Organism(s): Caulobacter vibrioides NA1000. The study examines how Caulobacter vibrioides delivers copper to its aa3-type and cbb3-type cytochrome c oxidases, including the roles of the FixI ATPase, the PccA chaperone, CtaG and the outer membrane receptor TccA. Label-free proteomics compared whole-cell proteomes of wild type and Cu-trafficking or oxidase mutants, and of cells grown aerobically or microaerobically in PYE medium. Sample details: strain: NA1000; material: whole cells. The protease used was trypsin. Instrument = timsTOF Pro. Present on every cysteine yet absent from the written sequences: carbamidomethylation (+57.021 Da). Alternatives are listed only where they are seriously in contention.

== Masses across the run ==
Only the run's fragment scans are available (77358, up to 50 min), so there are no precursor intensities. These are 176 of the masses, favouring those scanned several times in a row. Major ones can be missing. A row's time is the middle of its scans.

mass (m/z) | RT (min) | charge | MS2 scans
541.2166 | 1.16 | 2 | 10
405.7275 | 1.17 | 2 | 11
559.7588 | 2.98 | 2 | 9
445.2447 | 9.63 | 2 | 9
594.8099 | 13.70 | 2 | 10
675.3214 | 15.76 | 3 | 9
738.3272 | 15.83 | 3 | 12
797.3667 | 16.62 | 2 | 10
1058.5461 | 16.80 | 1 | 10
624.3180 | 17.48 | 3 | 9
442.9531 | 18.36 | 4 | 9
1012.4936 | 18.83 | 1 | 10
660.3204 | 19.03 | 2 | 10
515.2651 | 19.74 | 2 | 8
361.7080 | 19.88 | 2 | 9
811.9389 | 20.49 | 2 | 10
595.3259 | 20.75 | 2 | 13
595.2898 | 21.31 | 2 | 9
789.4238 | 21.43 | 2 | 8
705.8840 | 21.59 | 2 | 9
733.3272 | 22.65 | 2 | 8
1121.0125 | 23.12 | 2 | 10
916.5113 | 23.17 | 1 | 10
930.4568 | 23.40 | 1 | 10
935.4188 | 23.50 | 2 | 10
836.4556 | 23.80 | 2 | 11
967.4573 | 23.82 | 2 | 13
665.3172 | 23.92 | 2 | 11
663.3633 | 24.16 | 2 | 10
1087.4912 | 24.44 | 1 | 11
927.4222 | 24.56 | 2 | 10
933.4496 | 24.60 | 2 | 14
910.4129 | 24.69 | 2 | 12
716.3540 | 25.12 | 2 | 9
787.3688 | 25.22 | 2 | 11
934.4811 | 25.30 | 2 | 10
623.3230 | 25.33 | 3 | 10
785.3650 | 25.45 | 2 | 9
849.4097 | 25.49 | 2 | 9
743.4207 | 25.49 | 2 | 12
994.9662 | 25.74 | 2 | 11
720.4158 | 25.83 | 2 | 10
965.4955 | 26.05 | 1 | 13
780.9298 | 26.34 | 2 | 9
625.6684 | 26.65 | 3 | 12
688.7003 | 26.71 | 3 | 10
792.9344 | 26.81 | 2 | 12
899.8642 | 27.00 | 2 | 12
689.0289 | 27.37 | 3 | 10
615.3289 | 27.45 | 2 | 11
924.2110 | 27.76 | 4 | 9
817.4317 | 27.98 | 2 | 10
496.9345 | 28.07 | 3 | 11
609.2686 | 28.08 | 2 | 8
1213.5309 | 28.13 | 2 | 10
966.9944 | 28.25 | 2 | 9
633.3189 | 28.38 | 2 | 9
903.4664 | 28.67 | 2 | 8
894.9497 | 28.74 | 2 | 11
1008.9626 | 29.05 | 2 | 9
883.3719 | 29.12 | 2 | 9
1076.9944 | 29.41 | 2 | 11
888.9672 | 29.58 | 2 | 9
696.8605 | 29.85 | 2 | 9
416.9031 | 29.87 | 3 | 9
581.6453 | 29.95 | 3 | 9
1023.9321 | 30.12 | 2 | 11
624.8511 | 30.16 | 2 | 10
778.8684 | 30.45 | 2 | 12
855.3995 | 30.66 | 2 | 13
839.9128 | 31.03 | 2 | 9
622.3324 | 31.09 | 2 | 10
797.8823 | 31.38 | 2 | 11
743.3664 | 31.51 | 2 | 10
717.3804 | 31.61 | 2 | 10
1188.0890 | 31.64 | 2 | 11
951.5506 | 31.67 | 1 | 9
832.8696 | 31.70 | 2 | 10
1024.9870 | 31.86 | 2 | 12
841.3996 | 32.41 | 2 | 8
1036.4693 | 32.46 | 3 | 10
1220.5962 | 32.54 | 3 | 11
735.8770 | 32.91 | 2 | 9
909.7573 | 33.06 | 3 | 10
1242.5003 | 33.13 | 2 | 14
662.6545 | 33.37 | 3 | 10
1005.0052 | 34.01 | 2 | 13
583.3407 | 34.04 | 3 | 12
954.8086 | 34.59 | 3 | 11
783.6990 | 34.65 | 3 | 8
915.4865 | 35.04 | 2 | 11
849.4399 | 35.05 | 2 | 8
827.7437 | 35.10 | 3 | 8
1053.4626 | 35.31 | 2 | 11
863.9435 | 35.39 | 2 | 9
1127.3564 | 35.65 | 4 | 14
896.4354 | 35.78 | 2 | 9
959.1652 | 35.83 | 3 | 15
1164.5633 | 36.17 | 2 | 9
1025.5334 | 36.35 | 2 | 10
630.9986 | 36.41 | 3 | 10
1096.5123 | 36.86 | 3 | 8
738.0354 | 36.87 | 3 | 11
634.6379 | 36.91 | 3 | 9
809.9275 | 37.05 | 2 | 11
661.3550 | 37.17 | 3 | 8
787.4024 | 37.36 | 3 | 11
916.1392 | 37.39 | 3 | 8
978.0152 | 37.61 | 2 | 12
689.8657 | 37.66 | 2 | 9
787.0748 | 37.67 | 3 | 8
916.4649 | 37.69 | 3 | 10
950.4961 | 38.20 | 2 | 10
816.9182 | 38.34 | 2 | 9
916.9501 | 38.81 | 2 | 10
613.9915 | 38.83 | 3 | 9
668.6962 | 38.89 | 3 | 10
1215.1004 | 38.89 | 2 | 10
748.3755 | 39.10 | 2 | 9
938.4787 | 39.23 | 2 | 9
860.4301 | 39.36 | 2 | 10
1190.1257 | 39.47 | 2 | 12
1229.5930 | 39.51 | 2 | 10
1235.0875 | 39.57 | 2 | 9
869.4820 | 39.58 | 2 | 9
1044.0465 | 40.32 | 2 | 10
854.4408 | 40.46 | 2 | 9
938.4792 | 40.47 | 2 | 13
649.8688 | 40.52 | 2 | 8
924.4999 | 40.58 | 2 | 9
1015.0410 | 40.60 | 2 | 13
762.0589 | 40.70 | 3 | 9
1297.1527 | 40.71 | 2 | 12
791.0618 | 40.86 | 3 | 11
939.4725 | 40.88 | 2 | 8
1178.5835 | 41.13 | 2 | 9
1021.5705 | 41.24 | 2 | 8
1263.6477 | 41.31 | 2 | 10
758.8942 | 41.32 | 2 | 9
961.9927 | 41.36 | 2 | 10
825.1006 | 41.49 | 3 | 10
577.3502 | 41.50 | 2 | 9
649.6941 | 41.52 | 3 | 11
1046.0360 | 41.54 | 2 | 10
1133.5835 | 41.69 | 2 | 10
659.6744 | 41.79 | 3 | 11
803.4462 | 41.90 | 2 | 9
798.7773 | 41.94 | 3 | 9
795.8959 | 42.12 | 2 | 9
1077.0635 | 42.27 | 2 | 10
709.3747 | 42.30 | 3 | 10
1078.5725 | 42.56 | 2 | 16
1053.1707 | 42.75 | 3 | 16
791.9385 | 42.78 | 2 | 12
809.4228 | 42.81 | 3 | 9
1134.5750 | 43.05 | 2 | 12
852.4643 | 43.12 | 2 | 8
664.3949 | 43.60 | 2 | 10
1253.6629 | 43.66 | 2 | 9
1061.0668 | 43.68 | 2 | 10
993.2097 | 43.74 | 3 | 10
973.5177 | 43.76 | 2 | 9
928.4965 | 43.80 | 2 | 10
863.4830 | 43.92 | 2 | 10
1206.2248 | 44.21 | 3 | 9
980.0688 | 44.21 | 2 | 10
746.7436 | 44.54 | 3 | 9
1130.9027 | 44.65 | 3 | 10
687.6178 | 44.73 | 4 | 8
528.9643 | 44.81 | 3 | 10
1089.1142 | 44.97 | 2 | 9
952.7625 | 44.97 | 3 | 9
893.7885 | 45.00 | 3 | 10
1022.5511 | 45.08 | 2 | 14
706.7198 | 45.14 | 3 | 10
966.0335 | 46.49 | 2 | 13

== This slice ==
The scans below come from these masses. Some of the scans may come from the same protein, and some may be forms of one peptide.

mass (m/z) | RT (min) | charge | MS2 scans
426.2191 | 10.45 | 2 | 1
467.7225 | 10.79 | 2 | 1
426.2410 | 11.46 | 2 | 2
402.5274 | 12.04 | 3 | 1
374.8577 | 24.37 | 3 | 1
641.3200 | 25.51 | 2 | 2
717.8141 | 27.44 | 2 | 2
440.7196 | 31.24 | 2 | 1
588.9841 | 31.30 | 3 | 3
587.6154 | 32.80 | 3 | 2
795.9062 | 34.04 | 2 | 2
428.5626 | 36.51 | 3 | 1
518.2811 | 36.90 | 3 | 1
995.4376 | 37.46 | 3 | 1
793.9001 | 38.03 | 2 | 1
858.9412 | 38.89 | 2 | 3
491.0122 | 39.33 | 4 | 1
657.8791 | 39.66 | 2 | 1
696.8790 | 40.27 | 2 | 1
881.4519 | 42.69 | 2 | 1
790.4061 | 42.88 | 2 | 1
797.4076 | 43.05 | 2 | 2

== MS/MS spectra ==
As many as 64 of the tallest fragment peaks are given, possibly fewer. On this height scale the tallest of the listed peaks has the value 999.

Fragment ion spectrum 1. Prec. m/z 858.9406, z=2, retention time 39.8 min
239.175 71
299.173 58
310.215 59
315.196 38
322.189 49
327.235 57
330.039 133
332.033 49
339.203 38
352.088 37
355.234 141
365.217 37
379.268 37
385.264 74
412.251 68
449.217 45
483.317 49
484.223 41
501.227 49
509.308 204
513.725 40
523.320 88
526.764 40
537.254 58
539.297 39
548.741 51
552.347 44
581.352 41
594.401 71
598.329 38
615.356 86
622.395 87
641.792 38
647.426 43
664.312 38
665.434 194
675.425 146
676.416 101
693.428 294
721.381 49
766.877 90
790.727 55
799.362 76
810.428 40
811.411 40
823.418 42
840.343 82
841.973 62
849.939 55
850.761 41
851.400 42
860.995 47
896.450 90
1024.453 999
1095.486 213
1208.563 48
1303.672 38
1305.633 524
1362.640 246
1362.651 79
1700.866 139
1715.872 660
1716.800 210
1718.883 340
Leading candidate: ALGLGPLAPECSSAAFR [secure, 99%]
Protein: GGDEF/EAL phosphodiesterase PdeA (pdeA, A0A0H3CDG5)
Peak annotations: [(322.189, "y_2"), (339.203, "internal GPLA"), (355.234, "b_4"), (412.251, "b_5"), (509.308, "b_6"), (594.401, "a_7"), (622.395, "b_7"), (665.434, "a_8"), (675.425, "b_8-H2O"), (693.428, "b_8"), (766.877, "y_15++"), (823.418, "y_16++"), (849.939, "precursor-H2O++"), (1024.453, "y_9"), (1095.486, "y_10"), (1208.563, "y_11"), (1305.633, "y_12"), (1362.651, "y_13")]

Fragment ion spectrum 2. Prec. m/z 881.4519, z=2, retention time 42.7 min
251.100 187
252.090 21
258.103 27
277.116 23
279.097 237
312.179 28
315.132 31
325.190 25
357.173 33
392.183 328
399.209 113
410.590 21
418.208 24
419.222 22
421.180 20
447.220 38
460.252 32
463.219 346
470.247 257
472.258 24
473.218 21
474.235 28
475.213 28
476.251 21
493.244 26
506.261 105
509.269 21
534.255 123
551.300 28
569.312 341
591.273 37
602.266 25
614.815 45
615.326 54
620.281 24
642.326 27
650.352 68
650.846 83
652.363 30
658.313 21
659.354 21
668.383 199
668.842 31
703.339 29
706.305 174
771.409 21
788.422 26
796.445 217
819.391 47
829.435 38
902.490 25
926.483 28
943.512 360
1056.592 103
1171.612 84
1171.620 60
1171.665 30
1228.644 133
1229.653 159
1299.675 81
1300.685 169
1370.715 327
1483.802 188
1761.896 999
Leading candidate: DYIAAGDIFQVVASHR [secure, 99%]
Protein: Anthranilate synthase component 1 (trpE, A0A0H3C9J6)
Peak annotations: [(251.100, "a_2"), (279.097, "b_2"), (312.179, "y_2"), (315.132, "internal AAGD"), (392.183, "b_3"), (399.209, "y_3"), (463.219, "b_4"), (470.247, "y_4"), (472.258, "y_8++"), (506.261, "a_5"), (534.255, "b_5"), (551.300, "y_5-H2O"), (569.312, "y_5"), (591.273, "b_6"), (668.383, "y_6"), (706.305, "b_7"), (796.445, "y_7"), (819.391, "b_8"), (926.483, "y_8-NH3"), (943.512, "y_8"), (1056.592, "y_9"), (1171.620, "y_10"), (1228.644, "y_11"), (1229.653, "y_11 M+1"), (1299.675, "y_12"), (1370.715, "y_13"), (1483.802, "y_14"), (1761.896, "precursor")]

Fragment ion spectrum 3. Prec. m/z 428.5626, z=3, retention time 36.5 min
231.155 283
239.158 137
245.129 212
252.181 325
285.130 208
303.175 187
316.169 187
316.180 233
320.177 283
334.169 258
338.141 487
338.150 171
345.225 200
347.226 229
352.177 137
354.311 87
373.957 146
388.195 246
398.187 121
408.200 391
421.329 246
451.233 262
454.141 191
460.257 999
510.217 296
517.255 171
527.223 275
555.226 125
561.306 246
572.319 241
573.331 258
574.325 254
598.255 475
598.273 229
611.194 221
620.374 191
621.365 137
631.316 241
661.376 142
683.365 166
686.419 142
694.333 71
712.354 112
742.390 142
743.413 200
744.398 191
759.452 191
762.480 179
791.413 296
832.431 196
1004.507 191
Leading candidate: AEHLM[+15.9949]LLDLGR [secure, 99%]
Protein: Anthranilate synthase component 1 (trpE, A0A0H3C9J6)
Peak annotations: [(338.150, "b_3"), (345.225, "y_3"), (451.233, "b_4"), (460.257, "y_4"), (573.331, "y_5"), (598.273, "b_5"), (686.419, "y_6")]

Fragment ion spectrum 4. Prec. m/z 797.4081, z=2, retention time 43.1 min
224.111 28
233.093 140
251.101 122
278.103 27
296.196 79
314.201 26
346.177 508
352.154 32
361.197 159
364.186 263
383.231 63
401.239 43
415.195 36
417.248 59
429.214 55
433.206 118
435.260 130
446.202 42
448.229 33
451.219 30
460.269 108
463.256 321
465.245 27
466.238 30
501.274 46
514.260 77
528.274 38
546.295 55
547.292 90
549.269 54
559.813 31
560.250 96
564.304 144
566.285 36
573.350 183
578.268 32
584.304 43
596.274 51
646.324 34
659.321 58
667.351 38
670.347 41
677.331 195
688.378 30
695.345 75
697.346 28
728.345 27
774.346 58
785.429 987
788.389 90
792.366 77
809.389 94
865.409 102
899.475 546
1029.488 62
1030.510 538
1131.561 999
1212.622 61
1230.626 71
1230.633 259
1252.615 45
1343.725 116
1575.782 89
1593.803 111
Leading candidate: YSIVTMNPDLVWR [secure, 99%]
Protein: Anthranilate synthase component 1 (trpE, A0A0H3C9J6)
Peak annotations: [(233.093, "b_2-H2O"), (251.101, "b_2"), (346.177, "b_3-H2O"), (361.197, "y_2"), (364.186, "b_3"), (401.239, "internal SIVT"), (435.260, "a_4"), (460.269, "y_3"), (463.256, "b_4"), (546.295, "b_5-H2O"), (564.304, "b_5"), (566.285, "y_9++"), (573.350, "y_4"), (667.351, "a_6"), (677.331, "b_6-H2O"), (688.378, "y_5"), (695.345, "b_6"), (785.429, "y_6"), (792.366, "b_7-NH3"), (809.389, "b_7"), (899.475, "y_7"), (1030.510, "y_8"), (1131.561, "y_9"), (1212.622, "y_10-H2O"), (1230.633, "y_10"), (1343.725, "y_11"), (1593.803, "precursor")]

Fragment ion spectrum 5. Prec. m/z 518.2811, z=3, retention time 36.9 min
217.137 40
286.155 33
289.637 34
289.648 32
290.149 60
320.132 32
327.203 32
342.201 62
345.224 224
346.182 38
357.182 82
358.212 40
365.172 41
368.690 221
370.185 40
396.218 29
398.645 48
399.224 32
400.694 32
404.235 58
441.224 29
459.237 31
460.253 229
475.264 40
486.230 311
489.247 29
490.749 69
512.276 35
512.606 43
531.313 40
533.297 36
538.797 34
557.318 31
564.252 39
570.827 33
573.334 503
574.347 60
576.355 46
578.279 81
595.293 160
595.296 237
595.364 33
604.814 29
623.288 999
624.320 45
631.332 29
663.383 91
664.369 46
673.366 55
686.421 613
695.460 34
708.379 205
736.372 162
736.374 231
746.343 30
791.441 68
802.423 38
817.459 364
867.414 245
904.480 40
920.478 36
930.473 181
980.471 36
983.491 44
Against scan 3, the neutral mass is about 269.16 Da heavier. Shared peaks include scan 3's y_3, y_4, y_5 and y_6. Moved by the same mass: scan 3's b_5 to 867.414 (b_7 here).
Leading candidate: ERAEHLMLLDLGR [secure, 98%]
Protein: Anthranilate synthase component 1 (trpE, A0A0H3C9J6)
Peak annotations: [(286.155, "b_2"), (342.201, "internal LLD"), (345.224, "y_3"), (368.690, "b_6++"), (399.224, "internal LDLG"), (460.253, "y_4"), (475.264, "y_12+++"), (486.230, "b_4"), (490.749, "b_8++"), (512.276, "precursor-H2O+++"), (512.606, "precursor-NH3+++"), (573.334, "y_5"), (595.293, "a_5"), (604.814, "b_10++"), (623.288, "b_5"), (686.421, "y_6"), (708.379, "a_6"), (736.374, "b_6"), (817.459, "y_7"), (867.414, "b_7")]

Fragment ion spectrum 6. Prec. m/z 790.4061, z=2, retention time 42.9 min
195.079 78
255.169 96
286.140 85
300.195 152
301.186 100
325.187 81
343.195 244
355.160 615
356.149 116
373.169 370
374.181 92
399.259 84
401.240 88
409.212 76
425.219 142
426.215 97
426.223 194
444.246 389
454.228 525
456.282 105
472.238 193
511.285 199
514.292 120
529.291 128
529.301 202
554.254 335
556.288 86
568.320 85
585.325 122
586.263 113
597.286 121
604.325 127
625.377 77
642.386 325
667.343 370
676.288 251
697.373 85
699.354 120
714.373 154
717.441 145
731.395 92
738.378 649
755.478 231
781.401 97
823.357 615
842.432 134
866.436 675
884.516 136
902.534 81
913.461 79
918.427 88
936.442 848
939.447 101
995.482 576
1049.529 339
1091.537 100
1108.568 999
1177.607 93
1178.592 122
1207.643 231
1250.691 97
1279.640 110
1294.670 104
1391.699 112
Leading candidate: ADVSVLEQALESYR [secure, 99%]
Protein: Type II secretion system core protein G (CCNA_00175, A0A0H3C653)
Peak annotations: [(286.140, "b_3"), (355.160, "b_4-H2O"), (373.169, "b_4"), (399.259, "internal VSVL"), (425.219, "y_3"), (444.246, "a_5"), (454.228, "b_5-H2O"), (472.238, "b_5"), (554.254, "y_4"), (585.325, "b_6"), (604.325, "y_10++"), (667.343, "y_5"), (697.373, "y_12++"), (714.373, "b_7"), (738.378, "y_6"), (781.401, "precursor-H2O++"), (842.432, "b_8"), (866.436, "y_7"), (913.461, "b_9"), (995.482, "y_8"), (1091.537, "y_9-NH3"), (1108.568, "y_9"), (1207.643, "y_10"), (1294.670, "y_11")]
Apparently also in the isolation window: SVLTQIIFEEENR, charge 2, m/z 789.41; its peaks: b_3 300.195, b_4 401.240, b_5 529.301, b_6 642.386, y_5 676.288, y_6 823.357, b_8 902.534, y_7 936.442, y_8 1049.529

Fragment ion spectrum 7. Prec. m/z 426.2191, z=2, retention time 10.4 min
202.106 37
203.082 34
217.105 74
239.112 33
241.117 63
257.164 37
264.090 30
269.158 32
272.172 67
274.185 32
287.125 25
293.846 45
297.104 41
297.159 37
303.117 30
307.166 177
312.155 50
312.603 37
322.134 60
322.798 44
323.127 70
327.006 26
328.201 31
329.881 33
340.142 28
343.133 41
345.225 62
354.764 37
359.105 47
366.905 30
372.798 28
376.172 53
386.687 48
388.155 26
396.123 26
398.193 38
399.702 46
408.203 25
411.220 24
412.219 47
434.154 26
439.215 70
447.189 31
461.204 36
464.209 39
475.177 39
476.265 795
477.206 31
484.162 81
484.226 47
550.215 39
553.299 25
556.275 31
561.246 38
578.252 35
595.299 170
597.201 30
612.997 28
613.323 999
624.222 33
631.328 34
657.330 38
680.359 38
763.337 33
Leading candidate: THHMAVR [probable, 95%]
Protein: GDP-mannose pyrophosphatase (CCNA_02735, A0A0H3CBD9)
Peak annotations: [(239.112, "b_2"), (257.164, "y_2-NH3"), (274.185, "y_2"), (307.166, "y_5++"), (328.201, "y_3-NH3"), (340.142, "internal HMA"), (345.225, "y_3"), (376.172, "b_3"), (439.215, "internal HMAV"), (476.265, "y_4"), (477.206, "internal HHMA"), (578.252, "b_5"), (613.323, "y_5")]

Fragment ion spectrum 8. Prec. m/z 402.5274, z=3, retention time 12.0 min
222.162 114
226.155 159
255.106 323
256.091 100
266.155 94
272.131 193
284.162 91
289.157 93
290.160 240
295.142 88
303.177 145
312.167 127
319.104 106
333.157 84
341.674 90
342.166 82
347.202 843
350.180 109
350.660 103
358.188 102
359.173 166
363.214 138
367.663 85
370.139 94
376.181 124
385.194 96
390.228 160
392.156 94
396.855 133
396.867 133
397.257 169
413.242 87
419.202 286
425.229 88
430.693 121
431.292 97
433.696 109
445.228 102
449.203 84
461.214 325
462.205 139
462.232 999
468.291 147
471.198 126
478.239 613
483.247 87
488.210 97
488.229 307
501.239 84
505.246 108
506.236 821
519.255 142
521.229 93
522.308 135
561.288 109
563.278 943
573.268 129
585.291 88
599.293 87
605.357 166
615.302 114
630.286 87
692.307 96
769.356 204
Leading candidate: DRFSHTDTAR [secure, 99%]
Protein: Bcr/CflA family efflux transporter (CCNA_01288, A0A0H3C6Z2)
Peak annotations: [(255.106, "b_2-NH3"), (272.131, "b_2"), (341.674, "y_6-H2O++"), (342.166, "y_6-NH3++"), (347.202, "y_3"), (396.855, "precursor-NH3+++"), (419.202, "b_3"), (462.232, "y_4"), (478.239, "a_4"), (488.229, "b_4-H2O"), (506.236, "b_4"), (563.278, "y_5"), (769.356, "y_7-H2O")]

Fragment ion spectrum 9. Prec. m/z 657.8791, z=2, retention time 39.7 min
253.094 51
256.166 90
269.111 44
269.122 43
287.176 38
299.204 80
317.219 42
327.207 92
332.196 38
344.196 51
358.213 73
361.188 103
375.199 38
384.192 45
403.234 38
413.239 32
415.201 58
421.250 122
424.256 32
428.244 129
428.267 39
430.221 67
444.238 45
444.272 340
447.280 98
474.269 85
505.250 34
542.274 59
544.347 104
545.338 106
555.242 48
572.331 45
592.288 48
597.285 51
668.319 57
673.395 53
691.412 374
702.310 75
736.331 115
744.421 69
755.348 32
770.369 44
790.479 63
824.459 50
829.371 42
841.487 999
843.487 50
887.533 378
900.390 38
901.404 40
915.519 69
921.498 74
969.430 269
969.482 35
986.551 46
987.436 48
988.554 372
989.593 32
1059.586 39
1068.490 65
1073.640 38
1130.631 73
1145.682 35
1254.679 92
Leading candidate: LAAAFPAQSILGR [secure, 99%]
Protein: GGDEF/EAL phosphodiesterase PdeA (pdeA, A0A0H3CDG5)
Peak annotations: [(256.166, "b_3"), (299.204, "a_4"), (327.207, "b_4"), (361.188, "internal AAAF"), (421.250, "y_8++"), (474.269, "b_5"), (545.338, "y_5"), (673.395, "y_6"), (824.459, "y_8-NH3"), (841.487, "y_8"), (988.554, "y_9"), (1059.586, "y_10"), (1130.631, "y_11")]
Apparently also in the isolation window: MTLSMHQASVPVFVQGLK, charge 3, m/z 658.35; its peaks: y_3 317.219, y_5 544.347, y_6 691.412, y_7 790.479, b_7 829.371, y_8 887.533, b_9 987.436, y_10 1073.640

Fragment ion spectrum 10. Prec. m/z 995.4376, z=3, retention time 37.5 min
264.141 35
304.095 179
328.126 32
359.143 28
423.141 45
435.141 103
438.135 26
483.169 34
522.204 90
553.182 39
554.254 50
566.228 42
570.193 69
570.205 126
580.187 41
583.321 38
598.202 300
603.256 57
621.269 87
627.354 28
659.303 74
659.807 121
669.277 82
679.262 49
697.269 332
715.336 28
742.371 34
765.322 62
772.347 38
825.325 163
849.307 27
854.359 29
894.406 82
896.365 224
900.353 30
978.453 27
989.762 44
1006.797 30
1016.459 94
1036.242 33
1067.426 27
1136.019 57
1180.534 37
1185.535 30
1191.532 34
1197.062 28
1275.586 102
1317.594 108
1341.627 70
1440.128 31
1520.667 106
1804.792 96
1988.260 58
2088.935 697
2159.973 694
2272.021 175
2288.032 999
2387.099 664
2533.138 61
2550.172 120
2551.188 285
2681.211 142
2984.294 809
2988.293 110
Leading candidate: DGMMYVQAGGGIVADSDPDAEYDETLHK [probable, 90%]
Protein: Anthranilate synthase component 1 (trpE, A0A0H3C9J6)
Peak annotations: [(304.095, "b_3"), (435.141, "b_4"), (570.205, "a_5"), (580.187, "b_5-H2O"), (598.202, "b_5"), (627.354, "y_5"), (659.303, "y_11++"), (669.277, "a_6"), (679.262, "b_6-H2O"), (697.269, "b_6"), (742.371, "y_6"), (825.325, "b_7"), (894.406, "y_25+++"), (896.365, "b_8"), (989.762, "precursor-NH3+++"), (1016.459, "y_19++"), (1067.426, "b_11"), (1136.019, "y_22-NH3++"), (1185.535, "y_23-NH3++"), (1275.586, "y_24++"), (1317.594, "y_11"), (1804.792, "y_16"), (2088.935, "y_20"), (2159.973, "y_21"), (2288.032, "y_22"), (2387.099, "y_23"), (2533.138, "y_24-NH3"), (2550.172, "y_24"), (2551.188, "y_24 M+1"), (2681.211, "y_25"), (2984.294, "precursor")]

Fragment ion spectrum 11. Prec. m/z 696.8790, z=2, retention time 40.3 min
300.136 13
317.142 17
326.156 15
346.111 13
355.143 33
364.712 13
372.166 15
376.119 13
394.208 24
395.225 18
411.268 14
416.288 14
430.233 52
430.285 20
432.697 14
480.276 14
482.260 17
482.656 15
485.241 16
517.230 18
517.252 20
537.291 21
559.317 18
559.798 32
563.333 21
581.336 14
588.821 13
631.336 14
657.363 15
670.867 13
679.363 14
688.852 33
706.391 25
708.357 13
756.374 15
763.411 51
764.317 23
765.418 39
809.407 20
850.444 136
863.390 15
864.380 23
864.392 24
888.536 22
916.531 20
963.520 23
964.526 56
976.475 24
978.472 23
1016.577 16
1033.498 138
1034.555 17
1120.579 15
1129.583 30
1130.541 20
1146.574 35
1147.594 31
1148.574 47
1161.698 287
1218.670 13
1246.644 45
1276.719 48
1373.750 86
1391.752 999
Leading candidate: LSTGALSGFEALAR [secure, 99%]
Protein: GGDEF/EAL phosphodiesterase PdeA (pdeA, A0A0H3CDG5)
Peak annotations: [(430.233, "b_5"), (430.285, "y_4"), (482.260, "y_9++"), (537.291, "y_11-H2O++"), (559.317, "y_5"), (631.336, "y_13-H2O++"), (706.391, "y_6"), (763.411, "y_7"), (850.444, "y_8"), (963.520, "y_9"), (1034.555, "y_10"), (1129.583, "b_12-H2O"), (1147.594, "b_12")]
Apparently also in the isolation window: DDFRTEVLGLVK, charge 2, m/z 696.38; its peaks: y_4 416.288, b_6 764.317, b_7 863.390, b_8 976.475, b_9 1033.498, b_10 1146.574, y_10 1161.698, y_11 1276.719

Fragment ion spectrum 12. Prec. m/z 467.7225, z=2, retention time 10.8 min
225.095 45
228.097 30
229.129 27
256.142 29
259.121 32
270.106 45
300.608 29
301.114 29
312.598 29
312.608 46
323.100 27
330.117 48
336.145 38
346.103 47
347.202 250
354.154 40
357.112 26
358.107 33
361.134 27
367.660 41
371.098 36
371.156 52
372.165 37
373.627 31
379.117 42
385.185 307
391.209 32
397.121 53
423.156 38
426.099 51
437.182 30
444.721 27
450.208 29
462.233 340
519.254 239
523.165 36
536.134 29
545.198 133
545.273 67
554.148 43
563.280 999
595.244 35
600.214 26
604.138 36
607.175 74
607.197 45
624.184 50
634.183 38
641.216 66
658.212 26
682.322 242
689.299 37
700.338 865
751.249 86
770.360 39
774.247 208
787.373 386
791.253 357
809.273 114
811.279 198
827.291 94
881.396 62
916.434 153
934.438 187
Compared with scan 8, this peptide measures about 271.13 Da lighter. The peaks in common include scan 8's y_3, y_4 and y_5.
Leading candidate: FSHTDTAR [secure, 99%]
Protein: Bcr/CflA family efflux transporter (CCNA_01288, A0A0H3C6Z2)
Peak annotations: [(229.129, "y_2-NH3"), (336.145, "b_6-H2O++"), (347.202, "y_3"), (354.154, "b_3-H2O"), (372.165, "b_3"), (385.185, "y_7-H2O++"), (462.233, "y_4"), (545.273, "y_5-H2O"), (563.280, "y_5"), (682.322, "y_6-H2O"), (689.299, "b_6"), (700.338, "y_6"), (787.373, "y_7"), (934.438, "precursor")]

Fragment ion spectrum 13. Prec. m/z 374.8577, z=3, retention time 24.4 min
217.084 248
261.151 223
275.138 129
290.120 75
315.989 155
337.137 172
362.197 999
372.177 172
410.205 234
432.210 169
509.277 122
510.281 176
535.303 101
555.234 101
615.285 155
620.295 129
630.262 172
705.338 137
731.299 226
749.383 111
Leading candidate: IESHFFTNK [probable, 90%]
Protein: Proline iminopeptidase (CCNA_01285, A0A0H3C7R9)
Peak annotations: [(217.084, "internal ES"), (261.151, "y_2"), (362.197, "y_3"), (372.177, "b_6-H2O++"), (432.210, "y_7-NH3++"), (509.277, "y_4")]

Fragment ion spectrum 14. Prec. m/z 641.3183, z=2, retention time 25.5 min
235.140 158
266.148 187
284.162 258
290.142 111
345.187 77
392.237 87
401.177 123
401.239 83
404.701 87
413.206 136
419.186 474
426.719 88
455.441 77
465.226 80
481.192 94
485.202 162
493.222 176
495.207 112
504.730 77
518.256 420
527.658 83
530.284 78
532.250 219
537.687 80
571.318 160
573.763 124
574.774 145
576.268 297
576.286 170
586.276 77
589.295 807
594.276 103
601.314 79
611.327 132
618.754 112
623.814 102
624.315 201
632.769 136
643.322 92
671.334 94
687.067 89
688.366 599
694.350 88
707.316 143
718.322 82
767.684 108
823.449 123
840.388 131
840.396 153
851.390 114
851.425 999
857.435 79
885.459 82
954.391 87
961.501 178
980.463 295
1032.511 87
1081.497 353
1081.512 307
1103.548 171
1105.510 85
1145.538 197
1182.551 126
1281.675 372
Leading candidate: VTTEYVAVEDR [secure, 99%]
Protein: Uncharacterized protein (CCNA_03147, A0A0H3CE24)
Peak annotations: [(284.162, "b_3-H2O"), (290.142, "y_2"), (401.177, "y_3-H2O"), (413.206, "b_4-H2O"), (419.186, "y_3"), (495.207, "internal TTEY"), (518.256, "y_4"), (532.250, "y_9-H2O++"), (576.268, "b_5-H2O"), (589.295, "y_5"), (594.276, "b_5"), (671.334, "y_6-NH3"), (688.366, "y_6"), (851.425, "y_7"), (980.463, "y_8"), (1081.512, "y_9"), (1182.551, "y_10")]

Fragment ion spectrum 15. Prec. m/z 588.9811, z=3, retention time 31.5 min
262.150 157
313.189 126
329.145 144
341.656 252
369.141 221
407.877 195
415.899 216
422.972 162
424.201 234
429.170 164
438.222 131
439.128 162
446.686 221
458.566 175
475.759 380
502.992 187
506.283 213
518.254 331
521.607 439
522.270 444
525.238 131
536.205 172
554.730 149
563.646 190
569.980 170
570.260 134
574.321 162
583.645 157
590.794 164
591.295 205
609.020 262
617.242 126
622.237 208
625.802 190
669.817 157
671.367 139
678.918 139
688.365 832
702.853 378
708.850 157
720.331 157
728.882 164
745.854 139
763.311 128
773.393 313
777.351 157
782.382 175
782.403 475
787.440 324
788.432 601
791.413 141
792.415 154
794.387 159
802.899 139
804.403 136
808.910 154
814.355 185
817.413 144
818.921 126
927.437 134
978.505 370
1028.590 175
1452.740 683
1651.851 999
Leading candidate: LAQEGTHQLVVADLDR [probable, 90%]
Protein: GGDEF/EAL phosphodiesterase PdeA (pdeA, A0A0H3CDG5)
Peak annotations: [(313.189, "b_3"), (329.145, "internal AQE"), (424.201, "b_8-H2O++"), (506.283, "y_9-NH3++"), (518.254, "y_4"), (574.321, "y_10-H2O++"), (688.365, "y_6"), (720.331, "b_7-NH3"), (782.382, "y_14-NH3++"), (787.440, "y_7"), (817.413, "y_15-H2O++"), (978.505, "b_9"), (1028.590, "y_9"), (1452.740, "y_13"), (1651.851, "y_15")]

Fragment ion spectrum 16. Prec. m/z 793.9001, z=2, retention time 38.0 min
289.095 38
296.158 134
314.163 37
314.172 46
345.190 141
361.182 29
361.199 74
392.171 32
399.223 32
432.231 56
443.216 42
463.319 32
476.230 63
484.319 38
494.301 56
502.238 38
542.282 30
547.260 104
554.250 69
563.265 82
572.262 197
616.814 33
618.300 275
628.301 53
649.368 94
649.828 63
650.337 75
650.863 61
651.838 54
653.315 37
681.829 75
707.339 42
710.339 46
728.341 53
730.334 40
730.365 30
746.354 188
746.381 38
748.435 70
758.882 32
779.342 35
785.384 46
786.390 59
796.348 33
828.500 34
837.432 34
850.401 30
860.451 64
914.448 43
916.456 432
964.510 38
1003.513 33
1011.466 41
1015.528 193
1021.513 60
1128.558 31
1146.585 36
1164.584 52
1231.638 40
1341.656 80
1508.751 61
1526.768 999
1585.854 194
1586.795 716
Leading candidate: ELAEEVGLQAADWR [probable, 90%]
Protein: GDP-mannose pyrophosphatase (CCNA_02735, A0A0H3CBD9)
Peak annotations: [(296.158, "b_3-H2O"), (314.172, "b_3"), (361.199, "y_2"), (399.223, "internal EVGL"), (443.216, "b_4"), (476.230, "y_3"), (547.260, "y_4"), (554.250, "b_5-H2O"), (572.262, "b_5"), (618.300, "y_5"), (628.301, "y_11-H2O++"), (653.315, "b_6-H2O"), (710.339, "b_7-H2O"), (728.341, "b_7"), (746.354, "y_6"), (785.384, "precursor-NH3++"), (916.456, "y_8"), (1015.528, "y_9")]

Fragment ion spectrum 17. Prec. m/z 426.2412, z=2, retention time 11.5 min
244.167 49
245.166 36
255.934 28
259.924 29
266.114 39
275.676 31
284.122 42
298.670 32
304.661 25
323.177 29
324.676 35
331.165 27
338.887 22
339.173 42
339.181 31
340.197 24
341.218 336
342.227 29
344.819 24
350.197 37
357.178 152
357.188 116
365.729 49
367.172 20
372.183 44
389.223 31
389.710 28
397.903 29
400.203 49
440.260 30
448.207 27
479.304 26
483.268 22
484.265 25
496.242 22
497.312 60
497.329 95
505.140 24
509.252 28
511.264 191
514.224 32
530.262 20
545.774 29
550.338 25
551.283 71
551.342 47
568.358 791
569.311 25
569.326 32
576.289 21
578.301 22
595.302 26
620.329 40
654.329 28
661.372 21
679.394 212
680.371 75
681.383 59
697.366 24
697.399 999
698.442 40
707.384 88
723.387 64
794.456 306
Leading candidate: GPEARPPK [secure, 99%]
Protein: Proline iminopeptidase (CCNA_01285, A0A0H3C7R9)
Peak annotations: [(244.167, "y_2"), (266.114, "b_3-H2O"), (284.122, "b_3"), (304.661, "b_6++"), (340.197, "y_6-H2O++"), (341.218, "y_3"), (357.188, "internal EAR"), (389.223, "y_7-NH3++"), (483.268, "a_5"), (497.312, "y_4"), (511.264, "b_5"), (568.358, "y_5"), (679.394, "y_6-H2O"), (680.371, "y_6-NH3"), (697.399, "y_6"), (794.456, "y_7")]

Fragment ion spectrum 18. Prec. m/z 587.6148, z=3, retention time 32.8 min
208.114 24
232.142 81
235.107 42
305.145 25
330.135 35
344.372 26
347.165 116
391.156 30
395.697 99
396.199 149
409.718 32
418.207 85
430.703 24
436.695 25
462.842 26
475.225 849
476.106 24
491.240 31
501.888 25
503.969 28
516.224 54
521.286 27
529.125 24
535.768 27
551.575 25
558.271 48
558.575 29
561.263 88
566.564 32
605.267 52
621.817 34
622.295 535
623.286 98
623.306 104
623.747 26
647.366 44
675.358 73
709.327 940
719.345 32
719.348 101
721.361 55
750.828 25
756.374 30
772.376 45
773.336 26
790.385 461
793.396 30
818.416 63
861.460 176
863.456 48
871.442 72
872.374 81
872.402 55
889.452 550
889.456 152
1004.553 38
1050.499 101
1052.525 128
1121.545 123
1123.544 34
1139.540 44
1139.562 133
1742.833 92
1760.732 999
Leading candidate: APGAHGAIDVYSFGADGR [secure, 99%]
Protein: Type II secretion system core protein G (CCNA_00175, A0A0H3C653)
Peak annotations: [(232.142, "y_2"), (235.107, "internal SF"), (330.135, "y_3-NH3"), (347.165, "y_3"), (395.697, "b_9++"), (418.207, "y_4"), (436.695, "y_8++"), (475.225, "y_5"), (491.240, "b_6"), (561.263, "b_12-H2O++"), (605.267, "y_6-NH3"), (622.295, "y_6"), (647.366, "a_8"), (675.358, "b_8"), (709.327, "y_7"), (772.376, "b_9-H2O"), (790.385, "b_9"), (861.460, "a_10"), (871.442, "b_10-H2O"), (872.402, "y_8"), (889.452, "b_10"), (1052.525, "b_11"), (1121.545, "b_12-H2O"), (1139.540, "b_12")]

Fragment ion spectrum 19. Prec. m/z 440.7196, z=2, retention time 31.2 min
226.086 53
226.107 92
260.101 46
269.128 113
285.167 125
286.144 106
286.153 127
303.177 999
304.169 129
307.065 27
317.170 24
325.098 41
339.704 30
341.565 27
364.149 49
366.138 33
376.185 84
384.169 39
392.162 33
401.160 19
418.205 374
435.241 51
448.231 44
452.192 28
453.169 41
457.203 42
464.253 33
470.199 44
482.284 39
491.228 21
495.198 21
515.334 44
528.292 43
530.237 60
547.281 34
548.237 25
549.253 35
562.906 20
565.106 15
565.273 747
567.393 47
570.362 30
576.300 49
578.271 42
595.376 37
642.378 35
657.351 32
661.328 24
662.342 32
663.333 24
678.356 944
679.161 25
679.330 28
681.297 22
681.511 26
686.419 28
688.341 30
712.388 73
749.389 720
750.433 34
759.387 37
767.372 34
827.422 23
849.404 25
Leading candidate: MALFDQR [secure, 99%]
Protein: Proline iminopeptidase (CCNA_01285, A0A0H3C7R9)
Peak annotations: [(285.167, "y_2-H2O"), (286.153, "y_2-NH3"), (303.177, "y_2"), (376.185, "internal LFD"), (418.205, "y_3"), (565.273, "y_4"), (578.271, "b_5"), (661.328, "y_5-NH3"), (678.356, "y_5"), (749.389, "y_6")]

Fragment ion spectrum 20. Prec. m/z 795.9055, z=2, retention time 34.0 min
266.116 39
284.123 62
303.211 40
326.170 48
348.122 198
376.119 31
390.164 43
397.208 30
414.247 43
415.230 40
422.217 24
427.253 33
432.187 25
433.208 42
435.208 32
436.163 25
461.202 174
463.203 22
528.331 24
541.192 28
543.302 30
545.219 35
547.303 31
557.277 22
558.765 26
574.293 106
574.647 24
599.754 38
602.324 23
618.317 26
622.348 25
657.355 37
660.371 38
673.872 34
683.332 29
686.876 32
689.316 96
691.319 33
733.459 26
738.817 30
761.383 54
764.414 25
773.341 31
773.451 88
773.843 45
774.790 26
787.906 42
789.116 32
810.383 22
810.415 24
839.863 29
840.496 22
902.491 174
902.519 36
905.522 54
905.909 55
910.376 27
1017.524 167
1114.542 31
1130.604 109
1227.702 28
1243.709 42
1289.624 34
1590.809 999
Leading candidate: AM[+15.9949]EIIDELEVEKR [secure, 99%]
Protein: Anthranilate synthase component 1 (trpE, A0A0H3C9J6)
Peak annotations: [(284.123, "b_3-CH4SO"), (303.211, "y_2"), (348.122, "b_3"), (397.208, "b_4-CH4SO"), (414.247, "y_3-H2O"), (415.230, "y_3-NH3"), (433.208, "a_4"), (461.202, "b_4"), (574.293, "b_5"), (622.348, "y_10++"), (660.371, "y_5"), (686.876, "y_11++"), (689.316, "b_6"), (773.451, "y_6"), (902.491, "y_7"), (1017.524, "y_8"), (1130.604, "y_9"), (1243.709, "y_10"), (1590.809, "precursor")]

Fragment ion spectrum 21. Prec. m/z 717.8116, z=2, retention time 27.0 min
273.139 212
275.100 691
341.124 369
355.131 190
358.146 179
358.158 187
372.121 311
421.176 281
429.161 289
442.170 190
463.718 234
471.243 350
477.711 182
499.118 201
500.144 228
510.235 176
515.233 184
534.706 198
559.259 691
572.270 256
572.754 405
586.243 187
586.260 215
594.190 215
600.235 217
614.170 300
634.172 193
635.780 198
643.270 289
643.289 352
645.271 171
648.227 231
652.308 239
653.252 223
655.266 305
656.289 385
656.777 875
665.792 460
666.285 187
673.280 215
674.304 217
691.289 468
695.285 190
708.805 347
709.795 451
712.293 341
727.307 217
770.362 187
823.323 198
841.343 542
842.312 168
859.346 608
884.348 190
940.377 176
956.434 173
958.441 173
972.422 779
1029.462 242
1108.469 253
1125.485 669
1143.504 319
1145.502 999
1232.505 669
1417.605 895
Leading candidate: EGGEGKDADIGNWS [probable, 90%]
Protein: Type II secretion system core protein G (CCNA_00175, A0A0H3C653)
Peak annotations: [(355.131, "b_4-H2O"), (421.176, "b_9-H2O++"), (477.711, "b_10-H2O++"), (515.233, "b_11++"), (559.259, "y_5-NH3"), (655.266, "b_7-H2O"), (656.289, "b_13-H2O++"), (656.777, "b_13-NH3++"), (673.280, "b_7"), (708.805, "precursor-H2O++"), (727.307, "b_8-NH3"), (841.343, "b_9-H2O"), (842.312, "b_9-NH3"), (859.346, "b_9"), (972.422, "b_10"), (1029.462, "b_11"), (1125.485, "b_12-H2O"), (1143.504, "b_12")]

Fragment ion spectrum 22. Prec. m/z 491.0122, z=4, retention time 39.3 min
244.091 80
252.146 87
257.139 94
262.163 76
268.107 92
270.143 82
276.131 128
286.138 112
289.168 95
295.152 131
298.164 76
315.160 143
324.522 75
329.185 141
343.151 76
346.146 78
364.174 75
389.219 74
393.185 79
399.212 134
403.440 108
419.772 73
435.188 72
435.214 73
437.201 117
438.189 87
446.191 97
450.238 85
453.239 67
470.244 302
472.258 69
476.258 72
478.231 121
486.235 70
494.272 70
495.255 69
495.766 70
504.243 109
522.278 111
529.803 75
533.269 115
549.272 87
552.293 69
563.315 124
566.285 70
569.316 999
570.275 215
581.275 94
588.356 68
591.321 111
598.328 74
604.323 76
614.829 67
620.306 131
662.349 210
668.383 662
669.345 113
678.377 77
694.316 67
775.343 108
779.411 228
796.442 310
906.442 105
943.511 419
Compared with scan 2, this peptide measures about 199.13 Da heavier. The peaks in common include scan 2's y_3, y_4, y_5, y_6, y_7, y_8 and y_8++. Moved by the same mass: that scan's b_2 to 478.231 (b_4 here), b_3 to 591.321 (b_5 here), b_4 to 662.349 (b_6 here).
Leading candidate: AKDYIAAGDIFQVVASHR [secure, 99%]
Protein: Anthranilate synthase component 1 (trpE, A0A0H3C9J6)
Peak annotations: [(244.091, "internal AGD"), (286.138, "internal GDI"), (295.152, "y_2-NH3"), (315.160, "b_3"), (389.219, "internal IFQ"), (399.212, "y_3"), (450.238, "a_4"), (470.244, "y_4"), (472.258, "y_8++"), (478.231, "b_4"), (504.243, "internal DIFQ"), (552.293, "y_5-NH3"), (563.315, "a_5"), (569.316, "y_5"), (591.321, "b_5"), (614.829, "y_11++"), (662.349, "b_6"), (668.383, "y_6"), (779.411, "y_7-NH3"), (796.442, "y_7"), (943.511, "y_8")]

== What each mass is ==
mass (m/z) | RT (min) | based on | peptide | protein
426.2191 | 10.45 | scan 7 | THHMAVR | GDP-mannose pyrophosphatase (A0A0H3CBD9)
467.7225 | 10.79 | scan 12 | FSHTDTAR | Bcr/CflA family efflux transporter (A0A0H3C6Z2)
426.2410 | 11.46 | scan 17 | GPEARPPK | Proline iminopeptidase (A0A0H3C7R9)
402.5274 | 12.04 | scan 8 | DRFSHTDTAR | Bcr/CflA family efflux transporter (A0A0H3C6Z2)
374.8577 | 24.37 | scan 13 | IESHFFTNK | Proline iminopeptidase (A0A0H3C7R9)
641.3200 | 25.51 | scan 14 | VTTEYVAVEDR | Uncharacterized protein (A0A0H3CE24)
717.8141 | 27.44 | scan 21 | EGGEGKDADIGNWS | Type II secretion system core protein G (A0A0H3C653)
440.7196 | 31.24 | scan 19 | MALFDQR | Proline iminopeptidase (A0A0H3C7R9)
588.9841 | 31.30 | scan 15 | LAQEGTHQLVVADLDR | pdeA
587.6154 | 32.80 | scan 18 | APGAHGAIDVYSFGADGR | Type II secretion system core protein G (A0A0H3C653)
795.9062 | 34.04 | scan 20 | AM[+15.9949]EIIDELEVEKR | trpE
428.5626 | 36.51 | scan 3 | AEHLM[+15.9949]LLDLGR | trpE
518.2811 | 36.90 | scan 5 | ERAEHLMLLDLGR | trpE
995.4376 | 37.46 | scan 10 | DGMMYVQAGGGIVADSDPDAEYDETLHK | trpE
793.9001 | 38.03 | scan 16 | ELAEEVGLQAADWR | GDP-mannose pyrophosphatase (A0A0H3CBD9)
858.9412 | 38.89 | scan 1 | ALGLGPLAPECSSAAFR | pdeA
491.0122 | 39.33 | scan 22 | AKDYIAAGDIFQVVASHR | trpE
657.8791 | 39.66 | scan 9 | LAAAFPAQSILGR | pdeA
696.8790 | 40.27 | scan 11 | LSTGALSGFEALAR | pdeA
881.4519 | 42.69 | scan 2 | DYIAAGDIFQVVASHR | trpE
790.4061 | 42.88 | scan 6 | ADVSVLEQALESYR | Type II secretion system core protein G (A0A0H3C653)
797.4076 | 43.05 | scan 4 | YSIVTMNPDLVWR | trpE

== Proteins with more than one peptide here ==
- Scans 1, 9, 11 and 15: 4 peptides of GGDEF/EAL phosphodiesterase PdeA (pdeA, A0A0H3CDG5). These scans cover residues 45-61, 145-160, 184-196 and 314-327 of its 555 residues.
- Scans 2, 3, 4, 5, 10, 20 and 22: 7 peptides of Anthranilate synthase component 1 (trpE, A0A0H3C9J6). These scans cover residues 62-74, 238-255, 337-349, 429-441 and 471-498 of its 513 residues.
- Scans 6, 18 and 21: 3 peptides of Type II secretion system core protein G (CCNA_00175, A0A0H3C653). These scans cover residues 55-68 and 119-150 of its 150 residues.
- Scans 7 and 16: 2 peptides of GDP-mannose pyrophosphatase (CCNA_02735, A0A0H3CBD9). These scans cover residues 138-151 and 219-225 of its 238 residues.
- Scans 8 and 12: 2 peptides of Bcr/CflA family efflux transporter (CCNA_01288, A0A0H3C6Z2). These scans cover residues 129-138 of its 405 residues.
- Scans 13, 17 and 19: 3 peptides of Proline iminopeptidase (CCNA_01285, A0A0H3C7R9). These scans cover residues 77-83, 223-230 and 243-251 of its 329 residues.